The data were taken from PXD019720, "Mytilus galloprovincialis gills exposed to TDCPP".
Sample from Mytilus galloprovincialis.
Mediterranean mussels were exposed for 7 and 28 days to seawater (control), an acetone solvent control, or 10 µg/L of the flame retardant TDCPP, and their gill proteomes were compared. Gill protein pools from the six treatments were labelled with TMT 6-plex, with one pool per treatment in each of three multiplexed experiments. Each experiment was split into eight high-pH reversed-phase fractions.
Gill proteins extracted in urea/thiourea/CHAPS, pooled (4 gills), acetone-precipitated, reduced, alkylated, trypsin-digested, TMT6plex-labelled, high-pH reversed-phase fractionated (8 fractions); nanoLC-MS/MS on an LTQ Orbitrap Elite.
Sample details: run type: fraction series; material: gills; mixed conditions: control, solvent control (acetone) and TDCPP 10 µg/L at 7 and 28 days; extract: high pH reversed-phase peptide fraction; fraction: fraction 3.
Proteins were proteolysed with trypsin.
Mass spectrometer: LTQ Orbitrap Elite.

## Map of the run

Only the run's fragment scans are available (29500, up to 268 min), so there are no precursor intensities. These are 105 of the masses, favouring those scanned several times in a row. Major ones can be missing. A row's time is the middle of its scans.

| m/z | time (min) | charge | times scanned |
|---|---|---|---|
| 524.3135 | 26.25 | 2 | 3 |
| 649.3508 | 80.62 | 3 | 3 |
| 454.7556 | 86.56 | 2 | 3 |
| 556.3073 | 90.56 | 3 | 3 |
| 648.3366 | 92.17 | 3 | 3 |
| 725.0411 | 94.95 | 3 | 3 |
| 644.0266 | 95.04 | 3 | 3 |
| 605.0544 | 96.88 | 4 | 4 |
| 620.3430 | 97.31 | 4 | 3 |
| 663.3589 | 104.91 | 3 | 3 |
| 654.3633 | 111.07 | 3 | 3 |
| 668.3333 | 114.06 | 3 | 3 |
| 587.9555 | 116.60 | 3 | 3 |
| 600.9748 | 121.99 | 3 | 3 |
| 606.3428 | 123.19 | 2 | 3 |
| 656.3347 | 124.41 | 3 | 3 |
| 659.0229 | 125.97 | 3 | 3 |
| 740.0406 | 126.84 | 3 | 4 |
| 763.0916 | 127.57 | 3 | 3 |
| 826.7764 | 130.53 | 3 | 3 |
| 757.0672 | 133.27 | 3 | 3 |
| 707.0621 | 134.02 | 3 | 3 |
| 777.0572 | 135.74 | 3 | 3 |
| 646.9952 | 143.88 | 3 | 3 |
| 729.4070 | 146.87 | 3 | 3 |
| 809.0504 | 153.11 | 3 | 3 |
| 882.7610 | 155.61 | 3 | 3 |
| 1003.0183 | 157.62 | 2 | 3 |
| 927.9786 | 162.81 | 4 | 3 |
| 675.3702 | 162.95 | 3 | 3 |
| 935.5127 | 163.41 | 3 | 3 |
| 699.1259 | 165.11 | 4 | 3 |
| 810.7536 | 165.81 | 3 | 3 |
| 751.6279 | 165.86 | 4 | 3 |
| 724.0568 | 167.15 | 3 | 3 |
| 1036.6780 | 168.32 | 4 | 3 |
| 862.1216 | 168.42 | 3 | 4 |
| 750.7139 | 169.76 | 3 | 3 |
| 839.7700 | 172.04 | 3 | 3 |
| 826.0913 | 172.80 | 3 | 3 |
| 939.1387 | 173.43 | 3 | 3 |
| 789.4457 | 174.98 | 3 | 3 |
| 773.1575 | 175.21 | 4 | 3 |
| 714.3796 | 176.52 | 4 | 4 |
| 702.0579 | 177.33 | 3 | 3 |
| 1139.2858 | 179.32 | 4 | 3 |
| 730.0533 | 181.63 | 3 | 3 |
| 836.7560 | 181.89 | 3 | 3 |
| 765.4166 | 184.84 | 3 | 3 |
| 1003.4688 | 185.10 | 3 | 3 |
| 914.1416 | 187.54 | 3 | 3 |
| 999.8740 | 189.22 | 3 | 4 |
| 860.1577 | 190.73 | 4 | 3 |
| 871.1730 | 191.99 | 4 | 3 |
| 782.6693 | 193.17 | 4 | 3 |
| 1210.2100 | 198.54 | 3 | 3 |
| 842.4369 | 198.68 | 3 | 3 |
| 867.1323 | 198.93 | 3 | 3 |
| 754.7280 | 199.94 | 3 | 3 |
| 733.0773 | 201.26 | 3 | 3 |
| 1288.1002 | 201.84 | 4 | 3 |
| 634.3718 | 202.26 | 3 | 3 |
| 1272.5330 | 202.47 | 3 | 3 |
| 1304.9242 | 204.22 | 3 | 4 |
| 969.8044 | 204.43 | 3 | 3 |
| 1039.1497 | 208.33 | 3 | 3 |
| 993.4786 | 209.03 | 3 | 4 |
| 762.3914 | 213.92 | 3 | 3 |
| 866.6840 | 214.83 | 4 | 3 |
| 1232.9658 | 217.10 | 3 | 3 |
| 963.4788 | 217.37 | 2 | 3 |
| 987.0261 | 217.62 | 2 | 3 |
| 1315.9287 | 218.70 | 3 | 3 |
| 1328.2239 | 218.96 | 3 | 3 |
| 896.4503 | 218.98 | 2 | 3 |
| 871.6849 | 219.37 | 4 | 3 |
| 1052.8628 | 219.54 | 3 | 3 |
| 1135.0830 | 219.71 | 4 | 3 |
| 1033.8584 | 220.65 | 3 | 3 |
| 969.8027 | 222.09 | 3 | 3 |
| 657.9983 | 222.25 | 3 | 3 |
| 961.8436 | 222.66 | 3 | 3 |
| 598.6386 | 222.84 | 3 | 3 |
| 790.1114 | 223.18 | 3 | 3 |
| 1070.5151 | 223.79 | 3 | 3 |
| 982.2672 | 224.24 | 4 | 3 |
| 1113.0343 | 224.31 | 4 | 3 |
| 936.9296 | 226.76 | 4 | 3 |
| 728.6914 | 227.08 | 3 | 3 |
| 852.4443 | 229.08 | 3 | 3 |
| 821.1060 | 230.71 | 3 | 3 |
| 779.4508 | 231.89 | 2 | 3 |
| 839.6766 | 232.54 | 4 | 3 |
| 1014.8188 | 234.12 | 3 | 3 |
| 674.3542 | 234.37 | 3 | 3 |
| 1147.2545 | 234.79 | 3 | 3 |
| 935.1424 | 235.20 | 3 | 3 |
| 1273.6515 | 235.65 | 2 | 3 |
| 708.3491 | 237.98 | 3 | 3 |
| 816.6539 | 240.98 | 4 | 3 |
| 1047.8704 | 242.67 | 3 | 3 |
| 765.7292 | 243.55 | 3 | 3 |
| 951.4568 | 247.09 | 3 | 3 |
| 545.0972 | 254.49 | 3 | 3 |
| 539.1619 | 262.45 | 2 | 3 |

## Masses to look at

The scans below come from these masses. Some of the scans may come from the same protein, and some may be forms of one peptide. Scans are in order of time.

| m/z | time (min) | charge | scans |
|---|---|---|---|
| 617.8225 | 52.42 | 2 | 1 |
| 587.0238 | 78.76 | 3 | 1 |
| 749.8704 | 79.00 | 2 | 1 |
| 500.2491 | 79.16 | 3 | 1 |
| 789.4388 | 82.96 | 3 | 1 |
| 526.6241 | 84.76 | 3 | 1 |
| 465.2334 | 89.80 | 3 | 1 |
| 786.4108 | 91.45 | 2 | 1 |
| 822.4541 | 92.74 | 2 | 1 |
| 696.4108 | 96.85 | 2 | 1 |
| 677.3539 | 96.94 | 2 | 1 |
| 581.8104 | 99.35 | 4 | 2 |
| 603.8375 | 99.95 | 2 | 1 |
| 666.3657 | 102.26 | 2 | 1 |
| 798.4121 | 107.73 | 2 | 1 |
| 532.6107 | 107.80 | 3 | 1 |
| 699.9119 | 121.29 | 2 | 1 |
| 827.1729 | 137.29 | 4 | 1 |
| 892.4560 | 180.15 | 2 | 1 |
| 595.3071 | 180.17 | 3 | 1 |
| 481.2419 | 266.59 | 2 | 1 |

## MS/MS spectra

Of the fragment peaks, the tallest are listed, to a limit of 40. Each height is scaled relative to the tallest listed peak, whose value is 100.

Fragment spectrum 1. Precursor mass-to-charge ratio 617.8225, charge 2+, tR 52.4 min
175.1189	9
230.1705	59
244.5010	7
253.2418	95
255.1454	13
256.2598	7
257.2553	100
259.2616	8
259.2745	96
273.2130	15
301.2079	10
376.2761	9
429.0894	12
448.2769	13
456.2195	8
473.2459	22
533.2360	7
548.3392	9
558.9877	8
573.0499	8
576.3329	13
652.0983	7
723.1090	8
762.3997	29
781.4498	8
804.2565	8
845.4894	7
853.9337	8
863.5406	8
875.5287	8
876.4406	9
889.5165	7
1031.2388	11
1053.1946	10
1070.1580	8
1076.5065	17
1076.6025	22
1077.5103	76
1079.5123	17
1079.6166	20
Annotation: 175.1189: y1 +R; 473.2459: y4 +NSP; 301.2079: b1 +[TMT6plex]-A; 448.2769: b2 +F; 576.3329: b3 +Q; 762.3997: b5 +AD; 876.4406: b6 +N; 255.1454: y2-NH3; 456.2195: y4-NH3; 273.2130: a1; 548.3392: a3; 230.1705: cleaved tag
Leading candidate: [TMT6plex]-AFQADNSPR
Match confidence: 0.99
Source protein: Myosin V (MGAL_10B040374, A0A8B6FZZ0)

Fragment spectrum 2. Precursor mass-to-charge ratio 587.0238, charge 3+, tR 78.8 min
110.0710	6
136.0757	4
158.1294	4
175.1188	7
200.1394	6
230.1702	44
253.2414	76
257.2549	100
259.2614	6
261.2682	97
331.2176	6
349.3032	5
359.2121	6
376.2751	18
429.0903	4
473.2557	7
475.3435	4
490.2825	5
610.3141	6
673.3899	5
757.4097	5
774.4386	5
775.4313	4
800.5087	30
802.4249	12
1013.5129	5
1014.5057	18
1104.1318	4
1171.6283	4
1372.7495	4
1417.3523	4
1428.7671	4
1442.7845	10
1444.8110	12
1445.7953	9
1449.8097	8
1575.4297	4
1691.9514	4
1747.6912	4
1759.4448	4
Annotation: 376.2751: y1 +K[TMT6plex]; 475.3435: y2 +V; 800.5087: y5 +PDI; 359.2121: b1 +[TMT6plex]-E; 473.2557: b2 +N; 1171.6283: b6; 331.2176: a1; 230.1702: cleaved tag
Leading candidate: [TMT6plex]-ENK[TMT6plex]EPDIVK[TMT6plex]
Match confidence: 0.90
Source protein: Malate dehydrogenase (MGAL_10B027421, A0A8B6GUL8)

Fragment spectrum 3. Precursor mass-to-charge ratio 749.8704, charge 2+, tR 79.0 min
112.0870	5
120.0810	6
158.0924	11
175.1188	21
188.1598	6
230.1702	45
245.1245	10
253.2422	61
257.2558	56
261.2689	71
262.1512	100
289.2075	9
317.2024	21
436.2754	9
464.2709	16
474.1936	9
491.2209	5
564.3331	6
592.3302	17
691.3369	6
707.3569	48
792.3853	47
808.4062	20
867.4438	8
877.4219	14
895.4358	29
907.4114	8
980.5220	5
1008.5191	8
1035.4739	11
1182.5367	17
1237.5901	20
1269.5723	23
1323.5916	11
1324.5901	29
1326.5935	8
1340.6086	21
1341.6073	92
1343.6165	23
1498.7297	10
Annotation: 175.1188: y1 +R; 262.1512: y2 +S; 491.2209: y4 +ND; 691.3369: y6 +SL; 792.3853: y7 +T; 907.4114: y8 +D; 1035.4739: y9 +Q; 1182.5367: y10 +F; 317.2024: b1 +[TMT6plex]-S; 464.2709: b2 +F; 592.3302: b3 +Q; 707.3569: b4 +D; 808.4062: b5 +T; 895.4358: b6 +S; 1008.5191: b7 +L; 1237.5901: b9 +ND; 158.0924: y1-NH3; 245.1245: y2-NH3; 474.1936: y4-NH3; 877.4219: b6-H2O; 289.2075: a1; 436.2754: a2; 564.3331: a3; 867.4438: a6; 980.5220: a7; 1498.7297: precursor; 112.0870: R-NH3 immonium; 120.0810: F immonium; 230.1702: cleaved tag
Leading candidate: [TMT6plex]-SFQDTSLNDSR
Match confidence: 0.99
Source protein: Plastin-3 (MGAL_10B016256, A0A8B6C763)

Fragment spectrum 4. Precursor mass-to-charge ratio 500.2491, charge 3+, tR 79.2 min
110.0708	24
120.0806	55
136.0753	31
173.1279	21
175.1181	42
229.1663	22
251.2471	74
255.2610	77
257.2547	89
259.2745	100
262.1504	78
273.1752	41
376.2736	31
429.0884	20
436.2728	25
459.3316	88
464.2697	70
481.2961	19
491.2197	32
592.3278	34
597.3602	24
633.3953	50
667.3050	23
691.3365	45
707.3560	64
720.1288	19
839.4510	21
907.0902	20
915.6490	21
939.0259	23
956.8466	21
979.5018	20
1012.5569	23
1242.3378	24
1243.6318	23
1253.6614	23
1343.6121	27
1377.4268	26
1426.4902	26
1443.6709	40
Same neutral mass as scan 3, at another charge and at about the same time. Shared peaks include scan 3's b2, b3, b4, y1, y2, y4 and y6.
Annotation: 175.1181: y1 +R; 262.1504: y2 +S; 491.2197: y4 +ND; 691.3365: y6 +SL; 464.2697: b2 +[TMT6plex]-SF; 592.3278: b3 +Q; 707.3560: b4 +D; 436.2728: a2; 120.0806: F immonium
Leading candidate: [TMT6plex]-SFQDTSLNDSR
Match confidence: 0.99
Source protein: Plastin-3 (MGAL_10B016256, A0A8B6C763)

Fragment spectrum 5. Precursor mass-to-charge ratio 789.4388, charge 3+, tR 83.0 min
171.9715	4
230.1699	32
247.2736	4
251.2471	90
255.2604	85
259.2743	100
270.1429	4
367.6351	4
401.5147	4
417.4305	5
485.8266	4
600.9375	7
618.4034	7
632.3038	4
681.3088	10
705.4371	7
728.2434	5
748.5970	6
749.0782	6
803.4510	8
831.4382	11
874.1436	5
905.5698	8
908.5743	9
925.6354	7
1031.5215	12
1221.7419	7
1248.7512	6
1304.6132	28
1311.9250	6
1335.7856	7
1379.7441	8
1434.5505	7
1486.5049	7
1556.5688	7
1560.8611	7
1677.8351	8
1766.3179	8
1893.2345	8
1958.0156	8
Annotation: 618.4034: y3 +ELK[TMT6plex]; 705.4371: y4 +S; 1248.7512: y7 +ADK[TMT6plex]; 1335.7856: y8 +S; 831.4382: b6; 1031.5215: b8 +AE; 1304.6132: b11 +SAD; 230.1699: cleaved tag
Leading candidate: [Acetyl]-ATGDSK[TMT6plex]AESADK[TMT6plex]SELK[TMT6plex]
Match confidence: 0.90
Source protein: Prefoldin subunit 3 (MGAL_10B048039, A0A8B6GC26)

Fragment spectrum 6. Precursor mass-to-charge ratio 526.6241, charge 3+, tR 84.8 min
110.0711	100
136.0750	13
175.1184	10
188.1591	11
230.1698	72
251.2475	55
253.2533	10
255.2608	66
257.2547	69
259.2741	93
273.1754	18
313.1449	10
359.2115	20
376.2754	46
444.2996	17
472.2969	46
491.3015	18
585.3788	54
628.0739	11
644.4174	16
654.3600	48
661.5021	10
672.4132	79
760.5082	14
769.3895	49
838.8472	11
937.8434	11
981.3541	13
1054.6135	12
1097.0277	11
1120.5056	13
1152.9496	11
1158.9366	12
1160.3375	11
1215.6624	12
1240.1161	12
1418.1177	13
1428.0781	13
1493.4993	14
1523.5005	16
Annotation: 376.2754: y1 +K[TMT6plex]; 491.3015: y2 +D; 654.3600: y3 +Y; 769.3895: y4 +D; 359.2115: b1 +[TMT6plex]-E; 472.2969: b2 +I; 585.3788: b3 +L; 672.4132: b4 +S; 444.2996: a2; 644.4174: a4; 110.0711: H immonium; 136.0750: Y immonium; 230.1698: cleaved tag
Leading candidate: [TMT6plex]-EILSHDYDK[TMT6plex]
Match confidence: 0.99
Source protein: ALMS motif domain-containing protein (MGAL_10B025167, A0A8B6G4T4)

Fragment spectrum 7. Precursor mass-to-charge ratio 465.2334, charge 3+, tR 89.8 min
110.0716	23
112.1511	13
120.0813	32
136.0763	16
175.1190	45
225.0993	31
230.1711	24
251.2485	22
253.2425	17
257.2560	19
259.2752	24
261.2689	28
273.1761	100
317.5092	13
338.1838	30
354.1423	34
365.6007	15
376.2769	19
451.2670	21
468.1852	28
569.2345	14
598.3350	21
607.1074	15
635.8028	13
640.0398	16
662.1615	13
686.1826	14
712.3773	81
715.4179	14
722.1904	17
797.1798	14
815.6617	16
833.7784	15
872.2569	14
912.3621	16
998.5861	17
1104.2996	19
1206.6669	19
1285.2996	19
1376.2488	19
Annotation: 175.1190: y1 +R; 338.1838: y2 +Y; 451.2670: y3 +L; 598.3350: y4 +F; 712.3773: y5 +N; 225.0993: b2 +SH; 354.1423: b3 +E; 468.1852: b4 +N; 569.2345: b5 +T; 110.0716: H immonium; 120.0813: F immonium; 136.0763: Y immonium
Leading candidate: SHENTLNFLYR
Match confidence: 0.99
Source protein: EF-hand domain-containing protein (MGAL_10B070001, A0A8B6GZJ6)

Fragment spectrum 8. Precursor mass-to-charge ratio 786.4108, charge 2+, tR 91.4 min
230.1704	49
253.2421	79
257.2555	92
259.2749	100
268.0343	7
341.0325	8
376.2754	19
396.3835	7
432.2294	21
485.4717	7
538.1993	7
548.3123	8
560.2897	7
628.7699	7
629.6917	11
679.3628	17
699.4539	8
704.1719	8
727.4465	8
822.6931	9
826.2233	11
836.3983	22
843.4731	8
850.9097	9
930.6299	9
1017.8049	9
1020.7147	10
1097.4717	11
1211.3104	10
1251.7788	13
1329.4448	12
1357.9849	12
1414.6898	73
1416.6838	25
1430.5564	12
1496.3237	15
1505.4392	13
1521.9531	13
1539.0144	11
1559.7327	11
Annotation: 376.2754: y1 +K[TMT6plex]; 432.2294: b2 +[TMT6plex]-SD; 560.2897: b3 +Q; 836.3983: b5 +FE; 1097.4717: b7 +TC[Carbamidomethyl]; 230.1704: cleaved tag
Leading candidate: [TMT6plex]-SDQFETC[Carbamidomethyl]VK[TMT6plex]
Match confidence: 0.90
Source protein: Glycerol-3-phosphate dehydrogenase [NAD(+)] (MGAL_10B089656, A0A8B6H6J5)

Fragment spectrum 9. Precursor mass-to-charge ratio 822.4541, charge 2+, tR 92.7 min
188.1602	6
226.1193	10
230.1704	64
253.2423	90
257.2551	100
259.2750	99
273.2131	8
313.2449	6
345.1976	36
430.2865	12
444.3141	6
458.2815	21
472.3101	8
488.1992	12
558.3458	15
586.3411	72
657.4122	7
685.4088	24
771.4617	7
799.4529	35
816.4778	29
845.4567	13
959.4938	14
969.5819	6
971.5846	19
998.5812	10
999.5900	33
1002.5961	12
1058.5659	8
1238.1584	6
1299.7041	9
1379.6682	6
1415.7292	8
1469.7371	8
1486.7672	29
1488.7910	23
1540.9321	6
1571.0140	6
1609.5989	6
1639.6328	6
Annotation: 488.1992: y4; 845.4567: y5 +K[TMT6plex]; 959.4938: y6 +N; 1058.5659: y7 +V; 1299.7041: y9 +LQ; 345.1976: b1 +[TMT6plex]-D; 458.2815: b2 +L; 586.3411: b3 +Q; 685.4088: b4 +V; 799.4529: b5 +N; 430.2865: a2; 558.3458: a3; 657.4122: a4; 771.4617: a5; 230.1704: cleaved tag
Leading candidate: [TMT6plex]-DLQVNK[TMT6plex]PQED
Match confidence: 0.99
Source protein: Plastin-3 (MGAL_10B016256, A0A8B6C763)

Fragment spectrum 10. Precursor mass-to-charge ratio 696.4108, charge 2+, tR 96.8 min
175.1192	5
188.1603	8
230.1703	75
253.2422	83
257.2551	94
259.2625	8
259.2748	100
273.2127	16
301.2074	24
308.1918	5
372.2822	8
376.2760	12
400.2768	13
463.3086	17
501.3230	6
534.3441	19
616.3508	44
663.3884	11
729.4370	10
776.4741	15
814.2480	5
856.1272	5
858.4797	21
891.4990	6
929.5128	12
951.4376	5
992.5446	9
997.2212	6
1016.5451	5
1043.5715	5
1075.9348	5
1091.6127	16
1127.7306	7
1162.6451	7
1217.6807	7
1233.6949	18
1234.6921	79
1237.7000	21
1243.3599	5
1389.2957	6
Annotation: 376.2760: y1 +K[TMT6plex]; 463.3086: y2 +S; 534.3441: y3 +A; 663.3884: y4 +E; 776.4741: y5 +L; 891.4990: y6 +D; 992.5446: y7 +T; 1091.6127: y8 +V; 301.2074: b1 +[TMT6plex]-A; 400.2768: b2 +V; 501.3230: b3 +T; 616.3508: b4 +D; 729.4370: b5 +L; 858.4797: b6 +E; 929.5128: b7 +A; 1016.5451: b8 +S; 273.2127: a1; 372.2822: a2; 230.1703: cleaved tag
Leading candidate: [TMT6plex]-AVTDLEASK[TMT6plex]
Match confidence: 0.99
Source protein: Uncharacterized protein (MGAL_10B019148, A0A8B6G795)

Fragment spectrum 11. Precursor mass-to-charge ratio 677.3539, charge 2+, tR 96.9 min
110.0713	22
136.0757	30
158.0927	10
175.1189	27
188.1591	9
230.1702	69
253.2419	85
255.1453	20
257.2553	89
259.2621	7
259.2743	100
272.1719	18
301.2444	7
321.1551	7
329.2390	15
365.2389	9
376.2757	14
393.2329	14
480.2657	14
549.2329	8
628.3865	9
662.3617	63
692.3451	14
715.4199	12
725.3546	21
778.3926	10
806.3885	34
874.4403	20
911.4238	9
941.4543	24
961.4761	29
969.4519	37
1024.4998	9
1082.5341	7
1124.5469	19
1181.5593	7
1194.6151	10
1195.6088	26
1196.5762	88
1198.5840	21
Annotation: 175.1189: y1 +R; 272.1719: y2 +P; 662.3617: y6; 874.4403: y8 +PD; 961.4761: y9 +S; 393.2329: b1 +[TMT6plex]-Y; 480.2657: b2 +S; 692.3451: b4 +PD; 806.3885: b6 +GG; 969.4519: b7 +Y; 1082.5341: b8 +I; 158.0927: y1-NH3; 255.1453: y2-NH3; 365.2389: a1; 778.3926: a6; 941.4543: a7; 136.0757: Y immonium; 230.1702: cleaved tag
Leading candidate: [TMT6plex]-YSPDGGYIPR
Match confidence: 0.99
Source protein: Thioredoxin domain-containing protein 12 (MGAL_10B077121, A0A8B6BXD2)

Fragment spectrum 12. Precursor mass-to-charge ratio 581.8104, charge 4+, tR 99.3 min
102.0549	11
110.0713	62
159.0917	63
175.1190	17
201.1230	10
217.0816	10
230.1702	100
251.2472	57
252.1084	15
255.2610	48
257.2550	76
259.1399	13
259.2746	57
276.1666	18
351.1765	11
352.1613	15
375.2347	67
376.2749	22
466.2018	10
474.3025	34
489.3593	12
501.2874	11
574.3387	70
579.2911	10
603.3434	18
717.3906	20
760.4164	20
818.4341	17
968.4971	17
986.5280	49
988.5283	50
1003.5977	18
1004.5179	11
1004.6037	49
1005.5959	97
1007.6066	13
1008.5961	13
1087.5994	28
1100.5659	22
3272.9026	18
Annotation: 175.1190: y1 +R; 276.1666: y2 +T; 375.2347: y3 +V; 474.3025: y4 +V; 603.3434: y5 +E; 717.3906: y6 +N; 818.4341: y7 +T; 986.5280: y9 +PA; 1100.5659: y10 +N; 217.0816: b2 +TD; 574.3387: b3 +K[TMT6plex]; 760.4164: b4 +W; 988.5283: b6 +ID; 1087.5994: b7 +V; 259.1399: y2-NH3; 201.1230: VT internal; 252.1084: HN internal; 351.1765: VHN internal; 352.1613: DVH internal; 466.2018: DVHN internal; 102.0549: E immonium; 110.0713: H immonium; 159.0917: W immonium; 230.1702: cleaved tag
Leading candidate: TDK[TMT6plex]WIDVHNPATNEVVTR
Match confidence: 0.99
Source protein: Aldehyde dehydrogenase domain-containing protein (MGAL_10B070901, A0A8B6EUV2)

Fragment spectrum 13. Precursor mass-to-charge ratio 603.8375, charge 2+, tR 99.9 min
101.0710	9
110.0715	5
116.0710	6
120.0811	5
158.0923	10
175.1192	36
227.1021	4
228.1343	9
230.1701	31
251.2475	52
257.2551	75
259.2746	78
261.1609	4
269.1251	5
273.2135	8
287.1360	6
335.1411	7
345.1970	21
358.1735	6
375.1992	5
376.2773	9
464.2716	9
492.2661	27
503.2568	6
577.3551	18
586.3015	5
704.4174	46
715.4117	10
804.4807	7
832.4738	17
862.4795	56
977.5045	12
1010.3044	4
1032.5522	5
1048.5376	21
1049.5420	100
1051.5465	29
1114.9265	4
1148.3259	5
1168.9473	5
Annotation: 175.1192: y1 +R; 375.1992: y3 +AE; 503.2568: y4 +Q; 715.4117: y6 +IV; 862.4795: y7 +F; 345.1970: b1 +[TMT6plex]-D; 492.2661: b2 +F; 704.4174: b4 +IV; 832.4738: b5 +Q; 1032.5522: b7 +AE; 158.0923: y1-NH3; 287.1360: y2-NH3; 358.1735: y3-NH3; 464.2716: a2; 577.3551: a3; 804.4807: a5; 101.0710: Q immonium; 120.0811: F immonium; 230.1701: cleaved tag
Leading candidate: [TMT6plex]-DFIVQAER
Match confidence: 0.98
Source protein: Melanoma-associated antigen p97 (MGAL_10B061956, A0A8B6ENF7)

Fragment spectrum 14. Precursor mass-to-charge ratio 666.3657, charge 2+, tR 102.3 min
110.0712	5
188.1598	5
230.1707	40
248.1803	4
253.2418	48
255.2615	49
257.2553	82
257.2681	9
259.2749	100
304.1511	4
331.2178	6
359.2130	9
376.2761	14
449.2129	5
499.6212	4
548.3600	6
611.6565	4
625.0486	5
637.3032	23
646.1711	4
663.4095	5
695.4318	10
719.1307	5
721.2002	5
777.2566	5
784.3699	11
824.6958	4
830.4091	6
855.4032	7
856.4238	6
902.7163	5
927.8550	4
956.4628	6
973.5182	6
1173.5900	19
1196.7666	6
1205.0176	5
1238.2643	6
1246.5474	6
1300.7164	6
Annotation: 376.2761: y1 +K[TMT6plex]; 548.3600: y3 +AT; 695.4318: y4 +F; 973.5182: y6 +YN[Deamidated]; 359.2130: b1 +[TMT6plex]-E; 637.3032: b3 +YN[Deamidated]; 784.3699: b4 +F; 855.4032: b5 +A; 956.4628: b6 +T; 331.2178: a1; 230.1707: cleaved tag
Leading candidate: [TMT6plex]-EYN[Deamidated]FATK[TMT6plex]
Match confidence: 0.95
Source protein: Tyrosine-protein kinase ephrin type A/B receptor-like domain-containing protein (MGAL_10B024072, A0A8B6FCM7)

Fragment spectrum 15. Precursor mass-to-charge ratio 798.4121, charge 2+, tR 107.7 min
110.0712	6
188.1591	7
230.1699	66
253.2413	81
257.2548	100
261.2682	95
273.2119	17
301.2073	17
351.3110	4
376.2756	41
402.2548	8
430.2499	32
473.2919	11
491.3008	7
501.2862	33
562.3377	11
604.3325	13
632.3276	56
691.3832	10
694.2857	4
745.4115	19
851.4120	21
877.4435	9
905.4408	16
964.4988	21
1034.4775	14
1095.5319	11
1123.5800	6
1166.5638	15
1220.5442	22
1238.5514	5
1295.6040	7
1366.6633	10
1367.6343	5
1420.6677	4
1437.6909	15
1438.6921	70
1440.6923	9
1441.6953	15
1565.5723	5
Annotation: 376.2756: y1 +K[TMT6plex]; 491.3008: y2 +D; 562.3377: y3 +A; 691.3832: y4 +E; 851.4120: y5 +C[Carbamidomethyl]; 964.4988: y6 +L; 1095.5319: y7 +M; 1166.5638: y8 +A; 1295.6040: y9 +E; 301.2073: b1 +[TMT6plex]-A; 430.2499: b2 +E; 501.2862: b3 +A; 632.3276: b4 +M; 745.4115: b5 +L; 905.4408: b6 +C[Carbamidomethyl]; 1034.4775: b7 +E; 1220.5442: b9 +AD; 273.2119: a1; 402.2548: a2; 473.2919: a3; 604.3325: a4; 877.4435: a6; 230.1699: cleaved tag
Leading candidate: [TMT6plex]-AEAMLC[Carbamidomethyl]EADK[TMT6plex]
Match confidence: 0.99
Source protein: Plastin-3 (MGAL_10B016256, A0A8B6C763)

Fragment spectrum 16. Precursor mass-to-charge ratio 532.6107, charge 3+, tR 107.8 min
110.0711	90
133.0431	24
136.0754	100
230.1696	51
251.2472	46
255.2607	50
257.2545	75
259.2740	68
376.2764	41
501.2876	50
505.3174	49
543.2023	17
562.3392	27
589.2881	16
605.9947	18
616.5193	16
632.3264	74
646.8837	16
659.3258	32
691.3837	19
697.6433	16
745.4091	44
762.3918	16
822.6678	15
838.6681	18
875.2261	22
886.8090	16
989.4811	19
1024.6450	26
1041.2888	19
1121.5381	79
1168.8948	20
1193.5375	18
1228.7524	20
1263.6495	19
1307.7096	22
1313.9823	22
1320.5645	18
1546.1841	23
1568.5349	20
Same neutral mass as scan 15, in a different charge state and at about the same time. The peaks in common include that scan's b3, b4, b5, y1, y3 and y4.
Annotation: 376.2764: y1 +K[TMT6plex]; 562.3392: y3 +AD; 691.3837: y4 +E; 501.2876: b3 +[TMT6plex]-AEA; 632.3264: b4 +M; 745.4091: b5 +L; 133.0431: C(cam) immonium; 230.1696: cleaved tag
Leading candidate: [TMT6plex]-AEAMLC[Carbamidomethyl]EADK[TMT6plex]
Match confidence: 0.99
Source protein: Plastin-3 (MGAL_10B016256, A0A8B6C763)

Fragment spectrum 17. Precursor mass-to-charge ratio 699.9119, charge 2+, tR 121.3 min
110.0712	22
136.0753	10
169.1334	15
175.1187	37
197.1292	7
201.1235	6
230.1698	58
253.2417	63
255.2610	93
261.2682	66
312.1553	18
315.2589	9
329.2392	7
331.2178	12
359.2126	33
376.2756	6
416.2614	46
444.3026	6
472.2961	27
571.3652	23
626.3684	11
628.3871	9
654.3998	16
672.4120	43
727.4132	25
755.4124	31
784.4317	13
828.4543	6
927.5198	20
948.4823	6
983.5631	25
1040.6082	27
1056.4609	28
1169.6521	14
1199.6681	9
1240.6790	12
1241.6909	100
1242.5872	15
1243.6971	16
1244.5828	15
Annotation: 175.1187: y1 +R; 416.2614: y3 +LQ; 727.4132: y6 +PVD; 828.4543: y7 +T; 927.5198: y8 +V; 1040.6082: y9 +L; 359.2126: b1 +[TMT6plex]-E; 472.2961: b2 +L; 571.3652: b3 +V; 672.4120: b4 +T; 983.5631: b7 +PVD; 654.3998: b4-H2O; 331.2178: a1; 444.3026: a2; 312.1553: PVD internal; 230.1698: cleaved tag
Leading candidate: [TMT6plex]-ELVTPVDLQR
Match confidence: 0.99
Source protein: Aubergine (MGAL_10B073040, A0A8B6G8F3)

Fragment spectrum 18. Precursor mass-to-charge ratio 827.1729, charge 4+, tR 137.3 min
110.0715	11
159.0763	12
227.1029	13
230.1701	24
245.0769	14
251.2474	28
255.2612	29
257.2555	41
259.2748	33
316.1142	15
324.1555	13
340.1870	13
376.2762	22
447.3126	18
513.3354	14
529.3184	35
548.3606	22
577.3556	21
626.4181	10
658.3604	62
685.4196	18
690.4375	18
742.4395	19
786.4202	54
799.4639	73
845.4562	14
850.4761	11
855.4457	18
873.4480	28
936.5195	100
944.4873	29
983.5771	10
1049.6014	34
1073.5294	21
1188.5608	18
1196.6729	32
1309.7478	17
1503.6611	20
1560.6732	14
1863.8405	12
Annotation: 376.2762: y1 +K[TMT6plex]; 447.3126: y2 +A; 548.3606: y3 +T; 685.4196: y4 +H; 742.4395: y5 +G; 799.4639: y6 +G; 936.5195: y7 +H; 1049.6014: y8 +I; 1196.6729: y9 +F; 1309.7478: y10 +L; 529.3184: b3 +[TMT6plex]-IGE; 658.3604: b4 +E; 786.4202: b5 +Q; 873.4480: b6 +S; 944.4873: b7 +A; 1073.5294: b8 +E; 1188.5608: b9 +D; 1503.6611: b12 +AED; 1560.6732: b13 +G; 855.4457: b6-H2O; 845.4562: a6; 159.0763: SA internal; 227.1029: PE internal; 245.0769: ED internal; 316.1142: GEE internal; 324.1555: PPE internal; 340.1870: PEL internal; 110.0715: H immonium; 230.1701: cleaved tag
Leading candidate: [TMT6plex]-IGEEQSAEDAEDGPPELLFIHGGHTAK[TMT6plex]
Match confidence: 0.99
Source protein: Histone-binding protein RBBP4 (MGAL_10B089827, A0A8B6DHI0)

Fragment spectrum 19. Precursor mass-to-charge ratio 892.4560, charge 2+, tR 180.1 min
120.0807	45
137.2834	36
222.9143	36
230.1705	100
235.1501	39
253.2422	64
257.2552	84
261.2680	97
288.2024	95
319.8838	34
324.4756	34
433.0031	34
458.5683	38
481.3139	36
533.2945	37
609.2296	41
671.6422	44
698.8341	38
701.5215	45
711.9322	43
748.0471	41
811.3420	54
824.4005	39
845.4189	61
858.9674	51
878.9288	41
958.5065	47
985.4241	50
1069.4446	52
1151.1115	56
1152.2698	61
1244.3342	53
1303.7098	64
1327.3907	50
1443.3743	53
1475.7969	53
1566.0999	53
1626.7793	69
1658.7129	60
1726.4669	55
Annotation: 288.2024: y2 +IR; 845.4189: b6; 958.5065: b7 +L; 120.0807: F immonium; 230.1705: cleaved tag
Leading candidate: [TMT6plex]-AQDTAELFFEDIR
Match confidence: 0.90
Source protein: Long-chain-acyl-CoA dehydrogenase (MGAL_10B011038, A0A8B6FHR5)

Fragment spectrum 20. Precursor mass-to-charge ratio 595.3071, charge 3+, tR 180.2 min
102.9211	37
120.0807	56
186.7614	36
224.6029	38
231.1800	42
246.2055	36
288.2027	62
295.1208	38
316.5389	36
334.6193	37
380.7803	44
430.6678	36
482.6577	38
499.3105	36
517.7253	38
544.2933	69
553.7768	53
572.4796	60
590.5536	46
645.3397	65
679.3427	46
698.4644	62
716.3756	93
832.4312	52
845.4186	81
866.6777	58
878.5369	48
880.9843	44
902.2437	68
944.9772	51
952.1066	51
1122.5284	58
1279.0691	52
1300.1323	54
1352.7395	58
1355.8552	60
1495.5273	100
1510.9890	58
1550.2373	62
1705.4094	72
Annotation: 288.2027: y2 +IR; 679.3427: y5 +FED; 544.2933: b3 +[TMT6plex]-AQD; 645.3397: b4 +T; 716.3756: b5 +A; 845.4186: b6 +E; 120.0807: F immonium
Leading candidate: [TMT6plex]-AQDTAELFFEDIR
Match confidence: 0.99
Source protein: Long-chain-acyl-CoA dehydrogenase (MGAL_10B011038, A0A8B6FHR5)

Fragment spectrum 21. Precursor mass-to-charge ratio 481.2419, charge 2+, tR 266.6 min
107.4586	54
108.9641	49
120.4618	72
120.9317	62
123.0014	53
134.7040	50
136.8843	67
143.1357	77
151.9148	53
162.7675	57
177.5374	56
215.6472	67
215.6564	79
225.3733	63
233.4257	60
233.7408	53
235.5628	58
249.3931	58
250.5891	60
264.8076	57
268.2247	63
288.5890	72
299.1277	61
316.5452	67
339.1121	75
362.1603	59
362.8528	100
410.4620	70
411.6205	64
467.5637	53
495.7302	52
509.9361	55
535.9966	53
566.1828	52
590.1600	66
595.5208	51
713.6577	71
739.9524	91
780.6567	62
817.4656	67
Annotation: none made
Leading candidate: unassigned

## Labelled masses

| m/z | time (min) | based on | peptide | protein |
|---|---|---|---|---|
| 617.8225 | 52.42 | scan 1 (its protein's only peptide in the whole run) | [TMT6plex]-AFQADNSPR | Myosin V (A0A8B6FZZ0) (rests on one peptide) |
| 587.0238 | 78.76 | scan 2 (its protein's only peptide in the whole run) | [TMT6plex]-ENK[TMT6plex]EPDIVK[TMT6plex] | Malate dehydrogenase (A0A8B6GUL8) (rests on one peptide) |
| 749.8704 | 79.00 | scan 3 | [TMT6plex]-SFQDTSLNDSR | Plastin-3 (A0A8B6C763) |
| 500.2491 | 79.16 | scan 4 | [TMT6plex]-SFQDTSLNDSR | Plastin-3 (A0A8B6C763) |
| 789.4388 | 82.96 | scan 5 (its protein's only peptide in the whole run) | [Acetyl]-ATGDSK[TMT6plex]AESADK[TMT6plex]SELK[TMT6plex] | Prefoldin subunit 3 (A0A8B6GC26) (rests on one peptide) |
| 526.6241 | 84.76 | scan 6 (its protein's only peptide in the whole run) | [TMT6plex]-EILSHDYDK[TMT6plex] | ALMS motif domain-containing protein (A0A8B6G4T4) (rests on one peptide) |
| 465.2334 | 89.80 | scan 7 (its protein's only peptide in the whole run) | SHENTLNFLYR | EF-hand domain-containing protein (A0A8B6GZJ6) (rests on one peptide) |
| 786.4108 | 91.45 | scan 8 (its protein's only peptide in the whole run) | [TMT6plex]-SDQFETC[Carbamidomethyl]VK[TMT6plex] | Glycerol-3-phosphate dehydrogenase [NAD(+)] (A0A8B6H6J5) (rests on one peptide) |
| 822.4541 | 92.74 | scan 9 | [TMT6plex]-DLQVNK[TMT6plex]PQED | Plastin-3 (A0A8B6C763) |
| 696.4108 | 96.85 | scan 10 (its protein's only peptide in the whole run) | [TMT6plex]-AVTDLEASK[TMT6plex] | Uncharacterized protein (A0A8B6G795) (rests on one peptide) |
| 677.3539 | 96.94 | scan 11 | [TMT6plex]-YSPDGGYIPR | Thioredoxin domain-containing protein 12 (A0A8B6BXD2) |
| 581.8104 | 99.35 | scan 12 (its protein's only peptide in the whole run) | TDK[TMT6plex]WIDVHNPATNEVVTR | Aldehyde dehydrogenase domain-containing protein (A0A8B6EUV2) (rests on one peptide) |
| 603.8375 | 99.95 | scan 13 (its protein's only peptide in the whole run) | [TMT6plex]-DFIVQAER | Melanoma-associated antigen p97 (A0A8B6ENF7) (rests on one peptide) |
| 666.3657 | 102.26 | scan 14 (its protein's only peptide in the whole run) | [TMT6plex]-EYN[Deamidated]FATK[TMT6plex] | Tyrosine-protein kinase ephrin type A/B receptor-like domain-containing protein (A0A8B6FCM7) (rests on one peptide) |
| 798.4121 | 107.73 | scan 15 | [TMT6plex]-AEAMLC[Carbamidomethyl]EADK[TMT6plex] | Plastin-3 (A0A8B6C763) |
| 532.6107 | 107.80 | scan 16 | [TMT6plex]-AEAMLC[Carbamidomethyl]EADK[TMT6plex] | Plastin-3 (A0A8B6C763) |
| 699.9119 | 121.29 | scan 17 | [TMT6plex]-ELVTPVDLQR | Aubergine (A0A8B6G8F3) |
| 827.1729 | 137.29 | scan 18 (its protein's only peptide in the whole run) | [TMT6plex]-IGEEQSAEDAEDGPPELLFIHGGHTAK[TMT6plex] | Histone-binding protein RBBP4 (A0A8B6DHI0) (rests on one peptide) |
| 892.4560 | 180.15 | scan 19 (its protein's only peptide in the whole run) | [TMT6plex]-AQDTAELFFEDIR | Long-chain-acyl-CoA dehydrogenase (A0A8B6FHR5) (rests on one peptide) |
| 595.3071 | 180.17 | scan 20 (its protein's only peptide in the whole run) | [TMT6plex]-AQDTAELFFEDIR | Long-chain-acyl-CoA dehydrogenase (A0A8B6FHR5) (rests on one peptide) |
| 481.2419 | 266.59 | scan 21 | unlabelled | - |

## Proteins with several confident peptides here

- Scans 3, 4, 9, 15 and 16: 3 peptides of Plastin-3 (MGAL_10B016256, A0A8B6C763). These scans cover residues 329-338, 532-542 and 614-623 of its 623 residues.